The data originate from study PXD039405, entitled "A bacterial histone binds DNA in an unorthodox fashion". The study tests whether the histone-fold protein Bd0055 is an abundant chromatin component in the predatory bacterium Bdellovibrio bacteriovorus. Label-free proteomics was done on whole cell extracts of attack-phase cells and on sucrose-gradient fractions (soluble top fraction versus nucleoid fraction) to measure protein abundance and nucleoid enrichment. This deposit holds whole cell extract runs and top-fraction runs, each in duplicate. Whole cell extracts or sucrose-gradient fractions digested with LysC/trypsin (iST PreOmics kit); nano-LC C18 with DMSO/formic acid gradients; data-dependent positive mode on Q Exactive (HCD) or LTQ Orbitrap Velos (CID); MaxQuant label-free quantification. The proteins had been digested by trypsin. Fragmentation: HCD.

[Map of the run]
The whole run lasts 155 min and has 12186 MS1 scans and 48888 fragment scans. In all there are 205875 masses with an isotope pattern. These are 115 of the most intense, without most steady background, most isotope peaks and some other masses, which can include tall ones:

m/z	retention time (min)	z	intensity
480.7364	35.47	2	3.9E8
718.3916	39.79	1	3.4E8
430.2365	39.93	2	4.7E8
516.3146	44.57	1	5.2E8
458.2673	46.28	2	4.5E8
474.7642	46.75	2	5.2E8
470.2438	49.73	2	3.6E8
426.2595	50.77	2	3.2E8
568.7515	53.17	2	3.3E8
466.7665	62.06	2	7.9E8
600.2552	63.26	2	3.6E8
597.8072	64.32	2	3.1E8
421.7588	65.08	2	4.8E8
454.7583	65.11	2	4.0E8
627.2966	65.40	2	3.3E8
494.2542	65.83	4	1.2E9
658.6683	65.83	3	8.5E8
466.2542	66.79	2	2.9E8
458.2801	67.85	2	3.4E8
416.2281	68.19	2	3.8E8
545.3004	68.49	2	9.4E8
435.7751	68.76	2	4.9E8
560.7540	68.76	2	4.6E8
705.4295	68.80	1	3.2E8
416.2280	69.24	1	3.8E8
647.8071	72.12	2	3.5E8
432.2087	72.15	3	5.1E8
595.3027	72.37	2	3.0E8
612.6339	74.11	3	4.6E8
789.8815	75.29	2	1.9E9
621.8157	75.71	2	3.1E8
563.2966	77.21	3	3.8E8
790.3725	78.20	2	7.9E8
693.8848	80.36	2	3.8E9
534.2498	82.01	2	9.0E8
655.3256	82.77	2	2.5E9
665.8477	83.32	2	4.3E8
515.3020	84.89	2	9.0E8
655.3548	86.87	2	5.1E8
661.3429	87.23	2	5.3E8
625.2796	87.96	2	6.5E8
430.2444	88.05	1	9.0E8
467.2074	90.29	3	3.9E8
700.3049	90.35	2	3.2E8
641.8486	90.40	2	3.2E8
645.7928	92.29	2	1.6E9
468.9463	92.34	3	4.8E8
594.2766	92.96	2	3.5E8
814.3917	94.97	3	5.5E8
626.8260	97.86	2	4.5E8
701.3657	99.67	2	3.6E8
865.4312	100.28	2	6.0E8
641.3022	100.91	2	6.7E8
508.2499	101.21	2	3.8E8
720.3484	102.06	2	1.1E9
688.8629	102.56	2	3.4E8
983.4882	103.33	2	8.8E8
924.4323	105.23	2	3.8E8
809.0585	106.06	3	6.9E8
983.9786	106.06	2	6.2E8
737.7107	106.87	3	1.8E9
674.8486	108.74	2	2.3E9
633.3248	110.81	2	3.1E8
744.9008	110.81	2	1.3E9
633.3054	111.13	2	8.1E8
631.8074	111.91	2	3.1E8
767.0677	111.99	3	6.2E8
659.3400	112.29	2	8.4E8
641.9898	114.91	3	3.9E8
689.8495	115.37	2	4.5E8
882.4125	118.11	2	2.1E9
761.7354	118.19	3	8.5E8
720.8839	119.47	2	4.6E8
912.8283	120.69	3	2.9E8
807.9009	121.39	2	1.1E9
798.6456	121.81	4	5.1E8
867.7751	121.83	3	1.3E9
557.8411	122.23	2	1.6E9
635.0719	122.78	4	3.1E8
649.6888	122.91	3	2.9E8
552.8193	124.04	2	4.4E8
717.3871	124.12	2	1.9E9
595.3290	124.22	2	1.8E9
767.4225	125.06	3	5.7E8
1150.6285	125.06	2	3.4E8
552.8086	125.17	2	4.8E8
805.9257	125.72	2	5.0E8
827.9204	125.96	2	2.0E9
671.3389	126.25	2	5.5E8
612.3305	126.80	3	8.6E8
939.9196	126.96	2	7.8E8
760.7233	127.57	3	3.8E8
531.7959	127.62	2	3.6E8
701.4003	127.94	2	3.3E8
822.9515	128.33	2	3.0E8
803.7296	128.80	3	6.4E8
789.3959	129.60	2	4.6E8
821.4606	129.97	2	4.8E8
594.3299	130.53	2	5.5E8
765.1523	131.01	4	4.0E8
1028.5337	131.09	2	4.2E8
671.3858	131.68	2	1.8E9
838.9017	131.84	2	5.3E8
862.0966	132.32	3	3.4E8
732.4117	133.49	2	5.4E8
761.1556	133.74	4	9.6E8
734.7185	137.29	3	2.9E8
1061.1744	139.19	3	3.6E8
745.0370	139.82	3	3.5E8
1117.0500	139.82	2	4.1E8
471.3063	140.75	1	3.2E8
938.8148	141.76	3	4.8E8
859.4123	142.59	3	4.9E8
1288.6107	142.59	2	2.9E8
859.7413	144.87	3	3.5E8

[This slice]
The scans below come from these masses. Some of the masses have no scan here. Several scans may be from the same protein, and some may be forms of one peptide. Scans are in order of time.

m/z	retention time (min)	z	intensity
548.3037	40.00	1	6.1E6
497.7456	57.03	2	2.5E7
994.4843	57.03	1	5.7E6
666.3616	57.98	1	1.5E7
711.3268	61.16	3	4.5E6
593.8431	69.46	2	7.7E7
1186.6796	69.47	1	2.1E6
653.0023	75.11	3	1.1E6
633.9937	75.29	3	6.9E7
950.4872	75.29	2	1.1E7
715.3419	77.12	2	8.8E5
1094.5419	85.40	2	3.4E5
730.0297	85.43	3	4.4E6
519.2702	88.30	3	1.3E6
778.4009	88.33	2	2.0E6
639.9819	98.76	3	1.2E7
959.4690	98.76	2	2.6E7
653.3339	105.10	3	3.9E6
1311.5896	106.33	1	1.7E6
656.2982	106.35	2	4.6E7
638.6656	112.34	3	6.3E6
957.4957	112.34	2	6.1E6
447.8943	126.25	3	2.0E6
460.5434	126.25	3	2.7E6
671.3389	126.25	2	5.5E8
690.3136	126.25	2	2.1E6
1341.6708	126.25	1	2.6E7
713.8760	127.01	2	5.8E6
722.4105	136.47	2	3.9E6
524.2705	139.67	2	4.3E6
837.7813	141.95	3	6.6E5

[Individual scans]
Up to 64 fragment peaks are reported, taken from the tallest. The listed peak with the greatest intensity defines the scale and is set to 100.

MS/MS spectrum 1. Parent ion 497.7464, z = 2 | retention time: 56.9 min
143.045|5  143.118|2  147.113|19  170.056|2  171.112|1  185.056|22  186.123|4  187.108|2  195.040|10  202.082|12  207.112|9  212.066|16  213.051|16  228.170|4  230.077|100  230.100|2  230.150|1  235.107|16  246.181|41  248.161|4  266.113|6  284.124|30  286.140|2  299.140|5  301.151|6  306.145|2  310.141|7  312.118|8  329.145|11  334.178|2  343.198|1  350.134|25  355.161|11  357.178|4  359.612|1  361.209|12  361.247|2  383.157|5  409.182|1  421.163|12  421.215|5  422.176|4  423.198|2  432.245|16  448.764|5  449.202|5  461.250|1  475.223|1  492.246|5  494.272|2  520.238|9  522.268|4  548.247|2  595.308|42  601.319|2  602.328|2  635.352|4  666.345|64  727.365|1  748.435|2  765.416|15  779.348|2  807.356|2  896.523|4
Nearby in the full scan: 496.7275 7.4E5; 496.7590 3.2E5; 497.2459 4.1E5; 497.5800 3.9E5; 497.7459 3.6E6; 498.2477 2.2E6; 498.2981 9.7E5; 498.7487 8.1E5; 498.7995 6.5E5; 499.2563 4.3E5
Identified fragments:
143.12,int VA-CO
147.11,y1
171.11,int VA
202.08,a2
207.11,int AY-CO
212.07,b2-H2O
213.05,b2-NH3
228.17,y2-H2O
230.08,b2
235.11,int AY
246.18,y2
286.14,int ADV
301.15,a3
306.15,int AYA
312.12,b3-NH3
329.15,b3
334.18,int VAY
343.20,y3-H2O
350.13,int YAD
361.21,y3
383.16,b4-NH3
432.25,y4
449.20,int YADV
595.31,y5
666.35,y6
765.42,y7
Sequence: DNVAYADVK (confidence 99%)
Protein: Protein translocase subunit SecD (secD, Q6MKZ2)

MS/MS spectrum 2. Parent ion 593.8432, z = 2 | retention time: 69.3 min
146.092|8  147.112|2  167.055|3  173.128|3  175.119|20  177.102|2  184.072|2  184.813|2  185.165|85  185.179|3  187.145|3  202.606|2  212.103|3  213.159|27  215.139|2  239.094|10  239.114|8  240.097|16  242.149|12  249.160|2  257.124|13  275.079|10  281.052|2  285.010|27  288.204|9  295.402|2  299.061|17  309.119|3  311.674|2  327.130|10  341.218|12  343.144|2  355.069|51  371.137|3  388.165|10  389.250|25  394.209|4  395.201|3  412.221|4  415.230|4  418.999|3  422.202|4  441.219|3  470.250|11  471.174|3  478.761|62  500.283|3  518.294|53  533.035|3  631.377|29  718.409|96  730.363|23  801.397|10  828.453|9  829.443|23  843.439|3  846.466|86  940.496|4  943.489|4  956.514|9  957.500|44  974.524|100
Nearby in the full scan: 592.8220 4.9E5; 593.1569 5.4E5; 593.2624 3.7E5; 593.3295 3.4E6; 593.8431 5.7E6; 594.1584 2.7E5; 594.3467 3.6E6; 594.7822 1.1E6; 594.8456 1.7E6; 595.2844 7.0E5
Identified fragments:
175.12,y1
185.17,a2
187.15,int TI-CO
213.16,b2
215.14,int TI
242.15,int IQ
257.12,int QQ
288.20,y2
341.22,b3
389.25,y3
478.76,y8-H2O²⁺
500.28,y4-H2O
518.29,y4
631.38,y5
718.41,y6
828.45,y7-H2O
829.44,y7-NH3
846.47,y7
956.51,y8-H2O
957.50,y8-NH3
974.52,y8
Sequence: VIQQSIETIR (confidence 99%)
Protein: Protein translocase subunit SecD (secD, Q6MKZ2)

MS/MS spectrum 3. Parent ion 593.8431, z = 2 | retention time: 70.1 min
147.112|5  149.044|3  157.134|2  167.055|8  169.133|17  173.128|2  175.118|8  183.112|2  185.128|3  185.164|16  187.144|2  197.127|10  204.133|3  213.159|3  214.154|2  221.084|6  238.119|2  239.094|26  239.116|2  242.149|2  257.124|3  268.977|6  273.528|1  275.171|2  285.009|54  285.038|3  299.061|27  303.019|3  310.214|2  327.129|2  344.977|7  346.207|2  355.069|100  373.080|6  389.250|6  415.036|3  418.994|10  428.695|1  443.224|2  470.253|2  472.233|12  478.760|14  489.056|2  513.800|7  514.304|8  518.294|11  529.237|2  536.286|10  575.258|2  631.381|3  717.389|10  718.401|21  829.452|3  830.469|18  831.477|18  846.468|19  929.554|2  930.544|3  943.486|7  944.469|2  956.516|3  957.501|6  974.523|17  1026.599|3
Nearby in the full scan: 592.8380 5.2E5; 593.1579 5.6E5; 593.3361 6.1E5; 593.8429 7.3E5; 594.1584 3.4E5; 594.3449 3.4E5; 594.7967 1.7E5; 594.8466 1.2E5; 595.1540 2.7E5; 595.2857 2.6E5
Same precursor as scan 2. Shared peaks include scan 2's b2, y1, y3, y4, y5, y6, y7 and y8.
Identified fragments:
175.12,y1
185.16,a2
213.16,b2
389.25,y3
478.76,y8-H2O²⁺
518.29,y4
631.38,y5
718.40,y6
829.45,y7-NH3
846.47,y7
956.52,y8-H2O
957.50,y8-NH3
974.52,y8
Sequence: VIQQSIETIR (confidence 99%)
Protein: Protein translocase subunit SecD (secD, Q6MKZ2)

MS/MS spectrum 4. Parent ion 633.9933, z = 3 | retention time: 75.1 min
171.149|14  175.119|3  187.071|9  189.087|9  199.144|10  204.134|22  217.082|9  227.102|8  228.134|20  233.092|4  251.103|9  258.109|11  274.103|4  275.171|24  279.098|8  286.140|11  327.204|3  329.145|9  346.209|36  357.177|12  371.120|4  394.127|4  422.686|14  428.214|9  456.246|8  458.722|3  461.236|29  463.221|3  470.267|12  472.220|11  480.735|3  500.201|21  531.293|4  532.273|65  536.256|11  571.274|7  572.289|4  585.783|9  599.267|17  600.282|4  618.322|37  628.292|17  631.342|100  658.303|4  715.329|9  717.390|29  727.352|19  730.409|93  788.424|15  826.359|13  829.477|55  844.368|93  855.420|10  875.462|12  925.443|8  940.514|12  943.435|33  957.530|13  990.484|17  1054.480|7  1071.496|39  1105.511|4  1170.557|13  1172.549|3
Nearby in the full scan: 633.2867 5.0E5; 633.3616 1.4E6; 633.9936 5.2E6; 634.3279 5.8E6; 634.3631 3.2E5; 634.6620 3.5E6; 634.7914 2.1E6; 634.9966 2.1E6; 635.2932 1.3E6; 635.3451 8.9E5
Identified fragments:
171.15,int VV-CO
187.07,int GE
189.09,a2
199.14,int VV
204.13,y2
217.08,b2
227.10,int PE
228.13,int VQ
258.11,int ADA
274.10,int ESG
275.17,y3
286.14,b5²⁺
327.20,int VQV
329.15,int ADAA
346.21,y4
357.18,int EVQ
422.69,b8²⁺
456.25,int EVQV
461.24,y5
463.22,b9-H2O²⁺
470.27,y10-H2O²⁺
472.22,b9²⁺
500.20,int PESGE
532.27,y6
536.26,b10²⁺
571.27,b5
585.78,b11²⁺
599.27,int PESGEV
631.34,y7
658.30,b6
715.33,b7
730.41,y8
826.36,b8-H2O
829.48,y9
844.37,b8
940.51,y10-NH3
943.44,b9
957.53,y10
1054.48,b10-NH3
1071.50,b10
1170.56,b11
Sequence: SEKPESGEVQVVVADAAGK (confidence 99%)
Protein: Protein translocase subunit SecD (secD, Q6MKZ2)
Another precursor seems to contribute: YDDSAVSGIADR/2 at m/z 634.79, with y1 175.12, b2 279.10, b3 394.13, y6 618.32, y7 717.39, y8 788.42, y9 875.46, y10 990.48, y11 1105.51

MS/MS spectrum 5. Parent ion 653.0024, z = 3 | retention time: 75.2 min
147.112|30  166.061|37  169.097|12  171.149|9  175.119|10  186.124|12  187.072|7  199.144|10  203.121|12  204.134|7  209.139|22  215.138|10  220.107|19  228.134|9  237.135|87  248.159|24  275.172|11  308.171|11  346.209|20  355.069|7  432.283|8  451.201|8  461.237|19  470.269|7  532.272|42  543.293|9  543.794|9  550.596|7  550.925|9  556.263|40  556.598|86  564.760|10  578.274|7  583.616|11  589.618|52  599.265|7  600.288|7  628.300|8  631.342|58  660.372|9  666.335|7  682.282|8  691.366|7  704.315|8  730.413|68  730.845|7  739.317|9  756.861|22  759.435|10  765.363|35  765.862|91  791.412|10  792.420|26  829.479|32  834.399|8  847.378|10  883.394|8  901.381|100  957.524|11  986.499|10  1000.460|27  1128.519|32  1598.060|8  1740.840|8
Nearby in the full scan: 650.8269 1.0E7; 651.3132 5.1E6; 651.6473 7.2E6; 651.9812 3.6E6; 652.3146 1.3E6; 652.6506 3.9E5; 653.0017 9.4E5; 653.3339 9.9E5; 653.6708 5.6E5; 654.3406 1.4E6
Against scan 4, this peptide measures about 57.03 Da heavier. The peaks in common include scan 4's y3, y4, y5, y6, y7, y8, y9 and y10. Shifted by that mass, divided by the ion's charge: that scan's b5 to 628.30, b8 to 901.38, b8²⁺ to 451.20, b9 to 1000.46, b10 to 1128.52.
Identified fragments:
147.11,y1
186.12,y2-H2O
204.13,y2
275.17,y3
346.21,y4
451.20,b8²⁺
461.24,y5
470.27,y10-H2O²⁺
532.27,y6
564.76,b10²⁺
599.27,int PESGEV
628.30,b5
631.34,y7
730.41,y8
829.48,y9
883.39,b8-H2O
901.38,b8
957.52,y10
1000.46,b9
1128.52,b10
Sequence: SEK[+57.0215]PESGEVQVVVADAAGK (confidence 70%)
Protein: Protein translocase subunit SecD (secD, Q6MKZ2), if the peptide is right

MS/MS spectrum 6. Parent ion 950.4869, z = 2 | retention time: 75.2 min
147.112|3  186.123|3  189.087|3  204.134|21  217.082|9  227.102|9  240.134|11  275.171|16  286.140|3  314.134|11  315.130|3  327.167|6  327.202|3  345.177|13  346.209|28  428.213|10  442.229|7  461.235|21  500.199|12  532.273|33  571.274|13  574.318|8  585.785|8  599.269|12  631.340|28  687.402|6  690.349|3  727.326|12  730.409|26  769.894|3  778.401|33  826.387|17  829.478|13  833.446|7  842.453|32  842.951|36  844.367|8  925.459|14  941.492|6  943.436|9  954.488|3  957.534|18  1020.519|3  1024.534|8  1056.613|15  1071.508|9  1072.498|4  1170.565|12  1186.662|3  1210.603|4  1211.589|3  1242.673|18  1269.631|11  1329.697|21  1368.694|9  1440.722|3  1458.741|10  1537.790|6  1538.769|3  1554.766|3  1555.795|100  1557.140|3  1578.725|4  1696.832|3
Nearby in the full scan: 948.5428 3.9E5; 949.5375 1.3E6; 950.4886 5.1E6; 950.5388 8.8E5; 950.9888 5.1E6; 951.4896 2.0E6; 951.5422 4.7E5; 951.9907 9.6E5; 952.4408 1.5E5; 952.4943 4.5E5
The same neutral mass as scan 4, at another charge and at about the same time. Recurring here: that scan's y3, y4, y5, y6, y7, y8, y9 and y10.
Identified fragments:
147.11,y1
186.12,y2-H2O
189.09,a2
204.13,y2
217.08,b2
227.10,int PE
275.17,y3
286.14,int GEV
314.13,int PES
315.13,int DAAG
327.17,b3-H2O
327.20,int VQV
345.18,b3
346.21,y4
442.23,b4
461.24,y5
500.20,int PESGE
532.27,y6
571.27,b5
585.79,b11²⁺
599.27,int PESGEV
631.34,y7
730.41,y8
769.89,y16-NH3²⁺
778.40,y16²⁺
829.48,y9
833.45,y17-H2O²⁺
842.45,y17²⁺
842.95,y17²⁺ isotope
844.37,b8
943.44,b9
957.53,y10
1056.61,y11
1170.57,b11
1242.67,y13
1269.63,b12
1329.70,y14
1368.69,b13
1440.72,y15-H2O
1458.74,y15
1537.79,y16-H2O
1538.77,y16-NH3
1554.77,b15
1555.80,y16
1696.83,b17
Sequence: SEKPESGEVQVVVADAAGK (confidence 99%)
Protein: Protein translocase subunit SecD (secD, Q6MKZ2)

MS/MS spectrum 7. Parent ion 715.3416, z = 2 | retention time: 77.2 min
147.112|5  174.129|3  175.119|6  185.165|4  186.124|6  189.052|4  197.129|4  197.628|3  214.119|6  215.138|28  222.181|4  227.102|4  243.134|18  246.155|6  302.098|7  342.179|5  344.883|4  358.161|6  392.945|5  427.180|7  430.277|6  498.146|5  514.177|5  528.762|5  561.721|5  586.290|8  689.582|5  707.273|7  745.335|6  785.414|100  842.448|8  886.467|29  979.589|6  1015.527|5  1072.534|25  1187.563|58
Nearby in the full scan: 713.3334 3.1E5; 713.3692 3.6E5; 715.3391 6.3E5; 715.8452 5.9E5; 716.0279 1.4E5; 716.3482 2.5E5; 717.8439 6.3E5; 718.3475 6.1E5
Identified fragments:
175.12,y1
214.12,int AAA
215.14,a2
243.13,b2
246.16,y2
358.16,b3
1072.53,y10
1187.56,y11
Sequence: LEDMAAAYTAFAR (confidence 50%)
Protein: Penicillin-binding protein 1C (pbpC, P76577, Escherichia coli), if the peptide is right

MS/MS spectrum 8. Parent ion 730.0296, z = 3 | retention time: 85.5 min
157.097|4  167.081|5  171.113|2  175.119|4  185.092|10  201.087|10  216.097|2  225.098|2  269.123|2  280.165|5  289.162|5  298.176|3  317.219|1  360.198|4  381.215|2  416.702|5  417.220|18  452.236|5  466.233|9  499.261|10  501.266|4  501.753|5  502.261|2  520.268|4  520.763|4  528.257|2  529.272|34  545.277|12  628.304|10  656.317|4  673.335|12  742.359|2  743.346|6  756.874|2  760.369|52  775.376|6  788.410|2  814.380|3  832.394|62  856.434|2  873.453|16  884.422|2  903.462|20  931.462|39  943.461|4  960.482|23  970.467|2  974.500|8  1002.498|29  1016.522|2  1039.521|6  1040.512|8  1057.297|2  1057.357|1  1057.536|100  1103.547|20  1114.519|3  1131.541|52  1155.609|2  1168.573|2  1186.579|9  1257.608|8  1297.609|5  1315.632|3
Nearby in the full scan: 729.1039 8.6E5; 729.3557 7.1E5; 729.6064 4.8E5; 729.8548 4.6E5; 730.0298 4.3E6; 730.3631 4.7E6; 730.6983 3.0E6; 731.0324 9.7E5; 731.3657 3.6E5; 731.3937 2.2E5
Identified fragments:
157.10,int GV
167.08,int PS-H2O
171.11,int VA
175.12,y1
185.09,int PS
201.09,int AE
216.10,int SQ
280.17,int PSI-H2O
289.16,y2
298.18,int PSI
360.20,y3
416.70,b7²⁺
417.22,y4
466.23,b8²⁺
499.26,b4
501.75,b9²⁺
520.27,y10-H2O²⁺
520.76,y10-NH3²⁺
528.26,y5-NH3
529.27,y10²⁺
545.28,y5
628.30,b5
673.34,y6
742.36,y7-H2O
743.35,y7-NH3
760.37,y7
775.38,b6
814.38,b7-H2O
832.39,b7
873.45,y8
903.46,a8
931.46,b8
943.46,y9-NH3
960.48,y9
974.50,a9
1002.50,b9
1039.52,y10-H2O
1040.51,y10-NH3
1057.54,y10
1103.55,a10
1114.52,b10-NH3
1131.54,b10
1168.57,y11-H2O
1186.58,y11
1257.61,y12
1297.61,b12-H2O
1315.63,b12
Sequence: NRIDEFGVAEPSISQQGANR (confidence 99%)
Protein: Protein translocase subunit SecD (secD, Q6MKZ2)

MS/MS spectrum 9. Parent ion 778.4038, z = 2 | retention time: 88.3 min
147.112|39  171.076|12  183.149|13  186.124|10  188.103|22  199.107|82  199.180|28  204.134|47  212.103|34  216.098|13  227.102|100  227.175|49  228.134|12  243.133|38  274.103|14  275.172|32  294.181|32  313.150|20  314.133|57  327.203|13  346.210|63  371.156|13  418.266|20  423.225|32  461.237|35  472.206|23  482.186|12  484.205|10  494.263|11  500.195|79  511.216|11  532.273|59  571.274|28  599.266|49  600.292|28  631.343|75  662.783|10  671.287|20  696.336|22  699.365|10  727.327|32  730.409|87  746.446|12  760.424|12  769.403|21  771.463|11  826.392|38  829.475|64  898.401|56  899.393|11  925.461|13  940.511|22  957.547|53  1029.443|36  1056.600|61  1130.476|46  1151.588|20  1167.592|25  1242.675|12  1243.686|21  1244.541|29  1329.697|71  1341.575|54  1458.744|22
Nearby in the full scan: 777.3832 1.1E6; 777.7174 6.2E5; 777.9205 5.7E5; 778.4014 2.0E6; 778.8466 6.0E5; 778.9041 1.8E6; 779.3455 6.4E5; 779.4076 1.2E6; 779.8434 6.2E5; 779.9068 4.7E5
Against scan 4, the neutral mass is about 344.17 Da lighter. Shared peaks include scan 4's y3, y4, y5, y6, y7, y8, y9 and y10. Shifted by that mass: that scan's b5 to 227.10 (b2 here), b6 to 314.13 (b3 here), b7 to 371.16 (b4 here), b8 to 500.20 (b5 here), b9 to 599.27 (b6 here).
Identified fragments:
147.11,y1
186.12,y2-H2O
199.11,a2
204.13,y2
227.10,b2
228.13,int VQ
274.10,int ESG
275.17,y3
314.13,b3
327.20,int VQV
346.21,y4
371.16,b4
461.24,y5
472.21,a5
482.19,b5-H2O
500.20,b5
532.27,y6
571.27,a6
599.27,b6
631.34,y7
727.33,b7
730.41,y8
769.40,parent-H2O²⁺
826.39,b8
829.48,y9
925.46,b9
940.51,y10-NH3
957.55,y10
1056.60,y11
1242.68,y13
1329.70,y14
1458.74,y15
Sequence: PESGEVQVVVADAAGK (confidence 99%)
Protein: Protein translocase subunit SecD (secD, Q6MKZ2)

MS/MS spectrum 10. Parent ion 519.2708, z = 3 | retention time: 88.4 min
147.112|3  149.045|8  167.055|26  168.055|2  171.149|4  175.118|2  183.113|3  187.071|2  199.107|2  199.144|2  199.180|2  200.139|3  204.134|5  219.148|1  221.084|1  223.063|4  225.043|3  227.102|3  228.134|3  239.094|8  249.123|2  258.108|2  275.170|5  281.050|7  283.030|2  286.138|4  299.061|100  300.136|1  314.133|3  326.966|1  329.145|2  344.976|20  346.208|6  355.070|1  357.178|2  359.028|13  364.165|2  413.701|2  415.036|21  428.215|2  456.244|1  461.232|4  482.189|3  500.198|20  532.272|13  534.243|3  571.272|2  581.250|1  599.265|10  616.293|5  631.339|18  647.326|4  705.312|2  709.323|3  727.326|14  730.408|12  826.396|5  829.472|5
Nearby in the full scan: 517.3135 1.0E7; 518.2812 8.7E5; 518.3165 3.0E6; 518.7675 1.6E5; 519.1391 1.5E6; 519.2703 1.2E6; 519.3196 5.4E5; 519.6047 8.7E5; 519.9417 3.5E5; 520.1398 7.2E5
Same neutral mass as scan 9, in a different charge state and at about the same time. The peaks in common include scan 9's y2, y3, y4, y5, y6, y7, y8 and y9.
Identified fragments:
147.11,y1
199.11,a2
204.13,y2
227.10,b2
258.11,int ADA
275.17,y3
286.14,a3
314.13,b3
329.15,int ADAA
346.21,y4
357.18,int EVQ
456.24,int EVQV
461.23,y5
482.19,b5-H2O
500.20,b5
532.27,y6
571.27,a6
581.25,b6-H2O
599.27,b6
631.34,y7
727.33,b7
730.41,y8
826.40,b8
829.47,y9
Sequence: PESGEVQVVVADAAGK (confidence 99%)
Protein: Protein translocase subunit SecD (secD, Q6MKZ2)

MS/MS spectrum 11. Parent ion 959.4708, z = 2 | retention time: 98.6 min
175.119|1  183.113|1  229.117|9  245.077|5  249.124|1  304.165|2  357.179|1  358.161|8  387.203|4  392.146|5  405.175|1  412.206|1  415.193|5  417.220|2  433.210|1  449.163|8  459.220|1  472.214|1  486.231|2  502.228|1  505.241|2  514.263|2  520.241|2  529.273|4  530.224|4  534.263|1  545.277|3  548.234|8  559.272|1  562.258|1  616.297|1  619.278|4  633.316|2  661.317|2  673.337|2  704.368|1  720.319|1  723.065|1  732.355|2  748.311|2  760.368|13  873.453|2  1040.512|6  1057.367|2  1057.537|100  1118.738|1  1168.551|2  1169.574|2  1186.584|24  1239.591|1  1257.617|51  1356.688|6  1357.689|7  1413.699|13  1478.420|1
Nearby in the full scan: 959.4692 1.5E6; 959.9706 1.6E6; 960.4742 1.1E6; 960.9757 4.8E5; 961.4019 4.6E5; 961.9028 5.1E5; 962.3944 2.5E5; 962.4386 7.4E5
Relative to scan 8, the neutral mass is about 270.14 Da lighter. Recurring here: scan 8's y5, y6, y7, y8, y10, y10²⁺, y11 and y12. Shifted by that mass: that scan's b4 to 229.12 (b2 here), b5 to 358.16 (b3 here), b8 to 661.32 (b6 here), b9 to 732.36 (b7 here).
Identified fragments:
175.12,y1
229.12,b2
245.08,int DE
304.17,int FGV
357.18,int GVAE
358.16,b3
392.15,int DEF
417.22,y4
433.21,int EFGV
449.16,int DEFG
529.27,y10²⁺
545.28,y5
661.32,b6
673.34,y6
732.36,b7
760.37,y7
873.45,y8
1040.51,y10-NH3
1057.54,y10
1186.58,y11
1257.62,y12
1356.69,y13
1357.69,y13 isotope
1413.70,y14
Sequence: IDEFGVAEPSISQQGANR (confidence 99%)
Protein: Protein translocase subunit SecD (secD, Q6MKZ2)

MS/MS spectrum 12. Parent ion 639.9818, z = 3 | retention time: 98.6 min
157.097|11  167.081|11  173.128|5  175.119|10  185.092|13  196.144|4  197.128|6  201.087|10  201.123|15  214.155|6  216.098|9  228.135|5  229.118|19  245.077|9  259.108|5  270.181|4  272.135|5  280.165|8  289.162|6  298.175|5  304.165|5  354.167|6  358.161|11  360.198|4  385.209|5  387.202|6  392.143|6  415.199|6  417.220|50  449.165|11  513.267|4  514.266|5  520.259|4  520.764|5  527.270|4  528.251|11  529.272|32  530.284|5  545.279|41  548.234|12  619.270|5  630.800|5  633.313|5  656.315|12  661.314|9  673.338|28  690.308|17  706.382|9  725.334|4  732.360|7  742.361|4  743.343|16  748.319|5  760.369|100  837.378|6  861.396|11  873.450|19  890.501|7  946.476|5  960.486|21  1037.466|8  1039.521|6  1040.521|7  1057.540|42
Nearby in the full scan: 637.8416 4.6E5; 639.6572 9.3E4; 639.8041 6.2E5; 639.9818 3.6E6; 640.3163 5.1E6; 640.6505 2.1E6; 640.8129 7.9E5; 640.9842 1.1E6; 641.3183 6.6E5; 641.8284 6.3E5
The same neutral mass as scan 11, at another charge and at about the same time. The peaks in common include scan 11's y1, y4, y5, y6, y7, y8, y10 and y10²⁺.
Identified fragments:
157.10,int GV
167.08,int PS-H2O
175.12,y1
185.09,int PS
201.09,int AE
201.12,a2
216.10,int SQ
228.14,int GVA
229.12,b2
245.08,int DE
272.14,y2-NH3
280.17,int PSI-H2O
289.16,y2
298.18,int PSI
304.17,int FGV
358.16,b3
360.20,y3
385.21,int PSIS
392.14,int DEF
417.22,y4
449.17,int DEFG
513.27,int PSISQ
520.76,y10-NH3²⁺
528.25,y5-NH3
529.27,y10²⁺
545.28,y5
656.32,y6-NH3
661.31,b6
673.34,y6
732.36,b7
742.36,y7-H2O
743.34,y7-NH3
760.37,y7
861.40,b8
873.45,y8
960.49,y9
1039.52,y10-H2O
1040.52,y10-NH3
1057.54,y10
Sequence: IDEFGVAEPSISQQGANR (confidence 99%)
Protein: Protein translocase subunit SecD (secD, Q6MKZ2)

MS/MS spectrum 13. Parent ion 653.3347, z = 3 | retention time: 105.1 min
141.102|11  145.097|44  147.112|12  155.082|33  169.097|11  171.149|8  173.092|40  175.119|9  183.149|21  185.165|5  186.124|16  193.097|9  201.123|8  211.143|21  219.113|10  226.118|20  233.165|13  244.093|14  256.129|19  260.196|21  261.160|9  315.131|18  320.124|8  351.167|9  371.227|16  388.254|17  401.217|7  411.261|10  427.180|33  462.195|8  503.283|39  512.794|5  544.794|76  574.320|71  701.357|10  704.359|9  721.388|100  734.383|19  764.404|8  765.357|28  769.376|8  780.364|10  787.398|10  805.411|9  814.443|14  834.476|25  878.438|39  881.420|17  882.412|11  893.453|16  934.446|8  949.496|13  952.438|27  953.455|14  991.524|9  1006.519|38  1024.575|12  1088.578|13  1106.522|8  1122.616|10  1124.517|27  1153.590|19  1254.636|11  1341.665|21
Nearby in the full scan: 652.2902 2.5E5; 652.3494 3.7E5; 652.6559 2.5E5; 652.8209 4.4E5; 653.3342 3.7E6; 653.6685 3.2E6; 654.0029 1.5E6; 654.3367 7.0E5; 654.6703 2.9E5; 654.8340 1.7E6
Identified fragments:
145.10,a2
147.11,y1
155.08,b2-H2O
173.09,b2
219.11,int FA
226.12,b3-H2O
233.17,int LF-CO
244.09,int DQ
260.20,y2
261.16,int LF
315.13,int ADQ
320.12,int FGD
371.23,y3-NH3
388.25,y3
462.20,int FADQ
503.28,y4
574.32,y5
704.36,b7
721.39,y6
787.40,b8-H2O
805.41,b8
834.48,y7
893.45,y16²⁺
949.50,y8
1006.52,y9
1106.52,b11-H2O
1124.52,b11
1153.59,y10
1254.64,y11
1341.67,y12
Sequence: ATATSK[+57.0215]STFGDLFADQLK (confidence 70%)
Protein: Small ribosomal subunit protein bS1 (rpsA, Q6MP05), if the peptide is right

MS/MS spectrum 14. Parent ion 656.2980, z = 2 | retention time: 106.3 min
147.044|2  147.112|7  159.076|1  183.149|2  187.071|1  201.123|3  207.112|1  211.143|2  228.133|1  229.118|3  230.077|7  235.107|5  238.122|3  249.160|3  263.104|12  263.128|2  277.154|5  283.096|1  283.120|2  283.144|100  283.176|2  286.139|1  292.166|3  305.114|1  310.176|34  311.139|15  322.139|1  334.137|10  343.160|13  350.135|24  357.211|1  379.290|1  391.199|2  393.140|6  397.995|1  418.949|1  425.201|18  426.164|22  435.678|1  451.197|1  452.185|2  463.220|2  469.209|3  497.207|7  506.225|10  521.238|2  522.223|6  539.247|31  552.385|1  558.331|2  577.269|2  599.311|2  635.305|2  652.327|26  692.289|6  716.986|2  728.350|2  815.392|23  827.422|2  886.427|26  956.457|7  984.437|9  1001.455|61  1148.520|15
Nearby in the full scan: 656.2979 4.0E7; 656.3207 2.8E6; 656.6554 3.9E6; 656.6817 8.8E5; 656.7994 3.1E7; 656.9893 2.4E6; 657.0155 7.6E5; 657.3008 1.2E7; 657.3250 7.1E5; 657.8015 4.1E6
Identified fragments:
147.11,y1
159.08,int DA-CO
187.07,int DA
207.11,int AY-CO
228.13,int LN
230.08,int ND
235.11,int AY
249.16,int YL-CO
263.10,int FD
277.15,int YL
283.14,a2
292.17,y2-H2O
310.18,y2
311.14,b2
334.14,int FDA
343.16,int LND
350.14,int DAY
391.20,int YLN
393.14,int NDY
425.20,y3
426.16,b3
463.22,int DAYL
469.21,a4
497.21,b4
506.23,int YLND
521.24,y4-H2O
522.22,y4-NH3
539.25,y4
635.31,y5-NH3
652.33,y5
815.39,y6
886.43,y7
984.44,y8-NH3
1001.46,y8
1148.52,y9
Sequence: YFDAYLNDYK (confidence 99%)
Protein: Protein translocase subunit SecD (secD, Q6MKZ2)

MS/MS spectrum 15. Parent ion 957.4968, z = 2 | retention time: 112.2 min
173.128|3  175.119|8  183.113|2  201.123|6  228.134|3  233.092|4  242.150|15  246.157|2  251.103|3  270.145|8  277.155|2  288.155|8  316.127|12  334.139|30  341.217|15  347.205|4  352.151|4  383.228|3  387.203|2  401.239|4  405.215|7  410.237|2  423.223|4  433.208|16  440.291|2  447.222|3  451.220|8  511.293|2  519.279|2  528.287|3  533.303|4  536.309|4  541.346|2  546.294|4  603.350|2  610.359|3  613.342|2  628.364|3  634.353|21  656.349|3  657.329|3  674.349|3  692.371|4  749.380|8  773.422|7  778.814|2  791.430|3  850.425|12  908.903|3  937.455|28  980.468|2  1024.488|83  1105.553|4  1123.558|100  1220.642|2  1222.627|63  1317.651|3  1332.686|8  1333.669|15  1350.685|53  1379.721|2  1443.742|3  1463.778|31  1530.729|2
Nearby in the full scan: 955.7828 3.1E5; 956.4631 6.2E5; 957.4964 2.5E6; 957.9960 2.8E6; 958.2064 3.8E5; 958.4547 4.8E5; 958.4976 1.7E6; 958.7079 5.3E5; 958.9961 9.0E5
Identified fragments:
173.13,int TV-CO
175.12,y1
183.11,int TV-H2O
201.12,int TV
228.13,int QV
233.09,b2-H2O
242.15,int LQ
246.16,y2
251.10,b2
270.15,int STV-H2O
288.16,int STV
334.14,b3-H2O
341.22,int VLQ
347.21,y3
352.15,b3
401.24,int STVL
423.22,a4
433.21,b4-H2O
451.22,b4
533.30,y5
546.29,b5-H2O
634.35,y6
674.35,b6-H2O
692.37,b6
749.38,y7
773.42,b7-H2O
791.43,b7
850.43,y8
937.46,y9
1024.49,y10
1105.55,y11-H2O
1123.56,y11
1222.63,y12
1332.69,y13-H2O
1333.67,y13-NH3
1350.69,y13
1463.78,y14
Sequence: YSTVLQVVSSTDTSVTAR (confidence 99%)
Protein: Protein translocase subunit SecD (secD, Q6MKZ2)

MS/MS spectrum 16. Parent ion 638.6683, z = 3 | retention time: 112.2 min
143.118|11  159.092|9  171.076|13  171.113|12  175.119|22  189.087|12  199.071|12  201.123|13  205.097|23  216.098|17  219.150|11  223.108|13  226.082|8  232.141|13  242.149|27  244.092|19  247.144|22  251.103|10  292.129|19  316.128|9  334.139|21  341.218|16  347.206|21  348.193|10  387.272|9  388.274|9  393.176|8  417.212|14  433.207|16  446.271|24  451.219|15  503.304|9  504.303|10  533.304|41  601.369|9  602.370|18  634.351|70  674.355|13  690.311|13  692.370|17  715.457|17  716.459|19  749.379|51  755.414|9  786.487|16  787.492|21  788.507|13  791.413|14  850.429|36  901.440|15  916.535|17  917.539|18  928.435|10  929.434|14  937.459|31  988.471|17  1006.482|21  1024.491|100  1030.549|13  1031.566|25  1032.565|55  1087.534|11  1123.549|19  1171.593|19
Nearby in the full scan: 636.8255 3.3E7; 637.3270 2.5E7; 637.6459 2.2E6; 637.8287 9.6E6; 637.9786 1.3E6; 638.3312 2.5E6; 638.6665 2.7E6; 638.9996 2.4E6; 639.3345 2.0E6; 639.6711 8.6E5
The same neutral mass as scan 15, in a different charge state and at about the same time. The peaks in common include scan 15's y3, y5, y6, y7, y8, y9, y10 and y11.
Identified fragments:
171.08,int ST-H2O
175.12,y1
189.09,int ST
201.12,int TV
223.11,a2
242.15,int LQ
251.10,b2
334.14,b3-H2O
341.22,int VLQ
347.21,y3
433.21,b4-H2O
446.27,y4
451.22,b4
533.30,y5
634.35,y6
674.36,b6-H2O
749.38,y7
850.43,y8
937.46,y9
1006.48,y10-H2O
1024.49,y10
1123.55,y11
Sequence: YSTVLQVVSSTDTSVTAR (confidence 99%)
Protein: Protein translocase subunit SecD (secD, Q6MKZ2)

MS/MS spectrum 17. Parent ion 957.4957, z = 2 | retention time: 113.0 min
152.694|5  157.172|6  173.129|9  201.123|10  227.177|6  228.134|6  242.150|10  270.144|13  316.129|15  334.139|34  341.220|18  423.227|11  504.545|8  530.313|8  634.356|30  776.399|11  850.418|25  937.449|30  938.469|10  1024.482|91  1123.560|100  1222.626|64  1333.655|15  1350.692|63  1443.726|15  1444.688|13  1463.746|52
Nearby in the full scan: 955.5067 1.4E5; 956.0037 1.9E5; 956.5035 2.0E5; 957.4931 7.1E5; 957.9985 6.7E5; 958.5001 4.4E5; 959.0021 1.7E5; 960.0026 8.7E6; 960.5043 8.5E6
Same precursor as scan 15. Shared peaks include scan 15's y6, y8, y9, y10, y11, y12 and y13.
Identified fragments:
173.13,int TV-CO
201.12,int TV
228.13,int QV
242.15,int LQ
334.14,b3-H2O
341.22,int VLQ
634.36,y6
850.42,y8
937.45,y9
1024.48,y10
1123.56,y11
1222.63,y12
1333.66,y13-NH3
1350.69,y13
1463.75,y14
Sequence: YSTVLQVVSSTDTSVTAR (confidence 90%)
Protein: Protein translocase subunit SecD (secD, Q6MKZ2)

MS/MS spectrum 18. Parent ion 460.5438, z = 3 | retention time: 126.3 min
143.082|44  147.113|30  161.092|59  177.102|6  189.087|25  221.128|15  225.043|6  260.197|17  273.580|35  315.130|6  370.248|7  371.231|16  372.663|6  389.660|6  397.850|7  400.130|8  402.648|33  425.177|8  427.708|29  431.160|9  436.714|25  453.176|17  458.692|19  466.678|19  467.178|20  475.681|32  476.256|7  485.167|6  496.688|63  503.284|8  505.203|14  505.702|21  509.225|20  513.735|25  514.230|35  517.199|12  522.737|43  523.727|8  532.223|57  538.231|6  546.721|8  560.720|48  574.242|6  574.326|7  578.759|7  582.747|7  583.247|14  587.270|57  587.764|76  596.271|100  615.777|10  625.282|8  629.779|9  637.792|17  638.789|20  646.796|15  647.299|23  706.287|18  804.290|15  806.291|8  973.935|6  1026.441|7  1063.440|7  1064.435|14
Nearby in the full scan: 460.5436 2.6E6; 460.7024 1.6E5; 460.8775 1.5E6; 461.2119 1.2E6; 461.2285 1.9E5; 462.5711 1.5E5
Identified fragments:
147.11,y1
161.09,a2
189.09,b2
260.20,y2
315.13,int ADQ
370.25,y3-H2O
371.23,y3-NH3
397.85,y10³⁺
503.28,y4
513.74,y9-H2O²⁺
522.74,y9²⁺
587.27,y10-H2O²⁺
587.76,y10-NH3²⁺
596.27,y10²⁺
637.79,y11-H2O²⁺
646.80,y11²⁺
647.30,y11²⁺ isotope
Sequence: STFGDLFADQLK and a calcium ion in place of two protons (+37.947 Da), position not fixed by the fragments (confidence 90%)
Protein: Small ribosomal subunit protein bS1 (rpsA, Q6MP05)

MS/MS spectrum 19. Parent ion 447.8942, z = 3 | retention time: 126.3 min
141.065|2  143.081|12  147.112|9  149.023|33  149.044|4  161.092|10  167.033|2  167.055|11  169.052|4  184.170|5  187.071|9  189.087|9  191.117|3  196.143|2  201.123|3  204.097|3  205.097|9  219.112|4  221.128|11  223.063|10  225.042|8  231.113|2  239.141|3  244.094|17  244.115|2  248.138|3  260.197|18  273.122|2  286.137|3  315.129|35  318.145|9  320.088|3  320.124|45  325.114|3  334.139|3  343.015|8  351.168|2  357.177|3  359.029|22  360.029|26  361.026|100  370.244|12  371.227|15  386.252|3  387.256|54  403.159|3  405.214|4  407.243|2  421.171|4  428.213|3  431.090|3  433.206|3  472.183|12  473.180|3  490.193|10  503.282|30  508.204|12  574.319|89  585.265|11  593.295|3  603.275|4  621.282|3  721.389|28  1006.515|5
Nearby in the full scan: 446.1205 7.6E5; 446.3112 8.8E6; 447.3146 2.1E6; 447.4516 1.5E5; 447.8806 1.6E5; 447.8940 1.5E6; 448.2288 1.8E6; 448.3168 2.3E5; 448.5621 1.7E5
Relative to scan 18, this peptide measures about 37.95 Da lighter. The peaks in common include that scan's b2, y1, y2 and y4.
Identified fragments:
147.11,y1
161.09,a2
189.09,b2
260.20,y2
286.14,int GDL
315.13,int ADQ
318.15,b3-H2O
320.12,int FGD
334.14,int FAD
357.18,int DQL
370.24,y3-H2O
371.23,y3-NH3
421.17,int TFGD
428.21,int ADQL
433.21,int FGDL
490.19,b5-H2O
503.28,y4
508.20,b5
574.32,y5
593.30,a6
603.28,b6-H2O
621.28,b6
721.39,y6
1006.52,y9
Sequence: STFGDLFADQLK (confidence 99%)
Protein: Small ribosomal subunit protein bS1 (rpsA, Q6MP05)

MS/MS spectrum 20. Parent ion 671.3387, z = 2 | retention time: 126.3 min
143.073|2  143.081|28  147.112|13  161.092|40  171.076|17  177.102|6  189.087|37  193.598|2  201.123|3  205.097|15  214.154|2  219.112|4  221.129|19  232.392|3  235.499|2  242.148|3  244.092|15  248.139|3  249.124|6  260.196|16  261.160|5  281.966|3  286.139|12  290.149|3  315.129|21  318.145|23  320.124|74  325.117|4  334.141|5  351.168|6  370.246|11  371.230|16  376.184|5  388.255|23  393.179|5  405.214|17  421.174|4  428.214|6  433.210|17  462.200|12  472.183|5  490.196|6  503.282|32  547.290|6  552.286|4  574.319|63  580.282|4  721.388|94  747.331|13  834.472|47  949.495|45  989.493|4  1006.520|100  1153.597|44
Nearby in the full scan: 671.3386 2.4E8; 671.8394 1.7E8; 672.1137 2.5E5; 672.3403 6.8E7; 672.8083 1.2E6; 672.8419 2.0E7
Same neutral mass as scan 19, in a different charge state and at about the same time. Shared peaks include that scan's b2, y1, y2, y4, y5, y6 and y9.
Identified fragments:
147.11,y1
161.09,a2
171.08,b2-H2O
177.10,int FG-CO
189.09,b2
205.10,int FG
214.15,int QL-CO
219.11,int FA
221.13,int TF-CO
242.15,int QL
244.09,int DQ
249.12,int TF
260.20,y2
261.16,int LF
286.14,int GDL
315.13,int ADQ
318.15,b3-H2O
320.12,int FGD
334.14,int FAD
370.25,y3-H2O
371.23,y3-NH3
376.18,int DLF
388.26,y3
393.18,b4
421.17,int TFGD
428.21,int ADQL
433.21,int FGDL
462.20,int FADQ
490.20,b5-H2O
503.28,y4
574.32,y5
721.39,y6
834.47,y7
949.50,y8
989.49,y9-NH3
1006.52,y9
1153.60,y10
Sequence: STFGDLFADQLK (confidence 99%)
Protein: Small ribosomal subunit protein bS1 (rpsA, Q6MP05)

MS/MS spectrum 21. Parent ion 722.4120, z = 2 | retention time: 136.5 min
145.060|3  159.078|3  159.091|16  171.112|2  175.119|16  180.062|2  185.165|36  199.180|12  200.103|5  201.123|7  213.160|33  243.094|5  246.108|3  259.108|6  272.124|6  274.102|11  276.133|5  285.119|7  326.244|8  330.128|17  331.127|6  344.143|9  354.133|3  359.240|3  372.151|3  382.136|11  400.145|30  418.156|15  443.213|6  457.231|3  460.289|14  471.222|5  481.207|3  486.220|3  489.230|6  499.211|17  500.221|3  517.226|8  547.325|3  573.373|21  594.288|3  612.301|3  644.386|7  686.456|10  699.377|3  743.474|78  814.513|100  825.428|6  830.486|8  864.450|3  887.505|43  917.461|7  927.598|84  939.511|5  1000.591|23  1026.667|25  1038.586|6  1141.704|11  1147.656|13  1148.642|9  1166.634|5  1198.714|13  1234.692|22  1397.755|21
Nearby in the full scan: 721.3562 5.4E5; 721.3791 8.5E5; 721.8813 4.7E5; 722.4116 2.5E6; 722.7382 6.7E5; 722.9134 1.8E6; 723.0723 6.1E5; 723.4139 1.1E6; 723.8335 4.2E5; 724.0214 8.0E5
Identified fragments:
145.06,b2
159.08,int GT
171.11,int GI
175.12,y1
185.17,int VL-CO
213.16,int VL
246.11,b3
272.12,int GDV
274.10,int TGD
285.12,b4-H2O
331.13,int GTGD
359.24,y3
400.15,b5-H2O
418.16,b5
460.29,y4
489.23,a6
499.21,b6-H2O
517.23,b6
573.37,y5
612.30,b7-H2O
686.46,y6
743.47,y7
814.51,y8
927.60,y9
1026.67,y10
1141.70,y11
1198.71,y12
Sequence: SGTGDVLAGIITALR (confidence 50%); or SGTGDVLAGILTALR (confidence 50%)
I/L variants: identical fragment masses.
Protein: ADP-dependent (S)-NAD(P)H-hydrate dehydratase (nnrD, Q6MQ35)

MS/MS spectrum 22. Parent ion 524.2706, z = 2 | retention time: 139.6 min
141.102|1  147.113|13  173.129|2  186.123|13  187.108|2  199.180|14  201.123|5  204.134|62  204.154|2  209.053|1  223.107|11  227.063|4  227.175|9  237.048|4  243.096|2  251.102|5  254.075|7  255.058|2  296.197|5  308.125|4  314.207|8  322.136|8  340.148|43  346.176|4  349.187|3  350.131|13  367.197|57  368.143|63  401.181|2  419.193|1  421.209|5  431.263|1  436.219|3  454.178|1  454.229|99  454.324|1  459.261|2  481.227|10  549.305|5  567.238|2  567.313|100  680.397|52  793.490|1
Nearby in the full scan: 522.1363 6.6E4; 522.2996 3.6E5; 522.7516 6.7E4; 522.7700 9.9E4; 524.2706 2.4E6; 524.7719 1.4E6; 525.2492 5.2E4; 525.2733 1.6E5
Identified fragments: no ion series assigned
Sequence: none found

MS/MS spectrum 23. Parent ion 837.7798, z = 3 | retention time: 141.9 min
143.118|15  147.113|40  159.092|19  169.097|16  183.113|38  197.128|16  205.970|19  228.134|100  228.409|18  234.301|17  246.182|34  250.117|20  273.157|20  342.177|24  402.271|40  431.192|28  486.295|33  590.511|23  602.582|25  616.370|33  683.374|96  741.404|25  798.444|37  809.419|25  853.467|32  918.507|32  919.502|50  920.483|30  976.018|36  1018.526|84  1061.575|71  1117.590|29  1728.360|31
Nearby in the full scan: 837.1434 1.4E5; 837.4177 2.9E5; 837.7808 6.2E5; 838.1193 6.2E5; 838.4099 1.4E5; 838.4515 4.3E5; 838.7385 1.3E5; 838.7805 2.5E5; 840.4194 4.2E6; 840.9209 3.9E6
Identified fragments:
147.11,y1
228.13,b2
246.18,y2
402.27,y4
431.19,b4-NH3
616.37,y6
918.51,y18²⁺
976.02,y19²⁺
1018.53,y10
1117.59,y11
Sequence: LNYGLDIQGGLHLVMGVDVDGVVK (confidence 90%)
Protein: Protein translocase subunit SecD (secD, Q6MKZ2)

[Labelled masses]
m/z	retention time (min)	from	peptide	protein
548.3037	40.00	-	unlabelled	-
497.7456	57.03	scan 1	DNVAYADVK	secD
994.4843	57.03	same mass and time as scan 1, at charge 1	DNVAYADVK	secD
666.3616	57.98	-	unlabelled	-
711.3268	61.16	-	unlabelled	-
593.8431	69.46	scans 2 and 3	VIQQSIETIR	secD
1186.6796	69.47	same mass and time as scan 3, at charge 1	VIQQSIETIR	secD
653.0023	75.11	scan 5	SEK[+57.0215]PESGEVQVVVADAAGK (uncertain)	secD, if the peptide is right
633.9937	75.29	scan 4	SEKPESGEVQVVVADAAGK	secD
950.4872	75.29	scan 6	SEKPESGEVQVVVADAAGK	secD
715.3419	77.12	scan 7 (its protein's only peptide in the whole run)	LEDMAAAYTAFAR (only a guess)	pbpC, if the peptide is right (rests on one peptide)
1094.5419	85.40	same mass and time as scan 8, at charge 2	NRIDEFGVAEPSISQQGANR	secD
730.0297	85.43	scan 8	NRIDEFGVAEPSISQQGANR	secD
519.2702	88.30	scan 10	PESGEVQVVVADAAGK	secD
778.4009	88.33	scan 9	PESGEVQVVVADAAGK	secD
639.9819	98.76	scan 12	IDEFGVAEPSISQQGANR	secD
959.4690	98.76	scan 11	IDEFGVAEPSISQQGANR	secD
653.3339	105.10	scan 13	ATATSK[+57.0215]STFGDLFADQLK (uncertain)	rpsA, if the peptide is right
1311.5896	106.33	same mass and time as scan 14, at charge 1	YFDAYLNDYK	secD
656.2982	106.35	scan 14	YFDAYLNDYK	secD
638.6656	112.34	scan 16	YSTVLQVVSSTDTSVTAR	secD
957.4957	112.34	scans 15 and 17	YSTVLQVVSSTDTSVTAR	secD
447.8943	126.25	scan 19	STFGDLFADQLK	rpsA
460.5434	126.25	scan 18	STFGDLFADQLK + a calcium ion in place of two protons (+37.947 Da) (site open)	rpsA
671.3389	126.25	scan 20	STFGDLFADQLK	rpsA
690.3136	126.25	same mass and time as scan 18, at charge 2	STFGDLFADQLK with a calcium ion in place of two protons (+37.947 Da) (unlocalised)	rpsA
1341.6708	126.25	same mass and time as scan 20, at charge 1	STFGDLFADQLK	rpsA
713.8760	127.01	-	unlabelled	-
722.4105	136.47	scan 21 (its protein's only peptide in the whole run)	SGTGDVLAGIITALR (I or L uncertain)	nnrD (rests on one peptide)
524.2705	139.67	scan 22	unlabelled	-
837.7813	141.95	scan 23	LNYGLDIQGGLHLVMGVDVDGVVK	secD

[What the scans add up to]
- Scans 1, 2, 3, 4, 6, 8, 9, 10, 11, 12, 14, 15, 16, 17 and 23: 9 peptides of Protein translocase subunit SecD (secD, Q6MKZ2). These scans cover residues 41-64, 81-108, 119-146 and 149-178 of its 564 residues. Scan 5 may belong here too.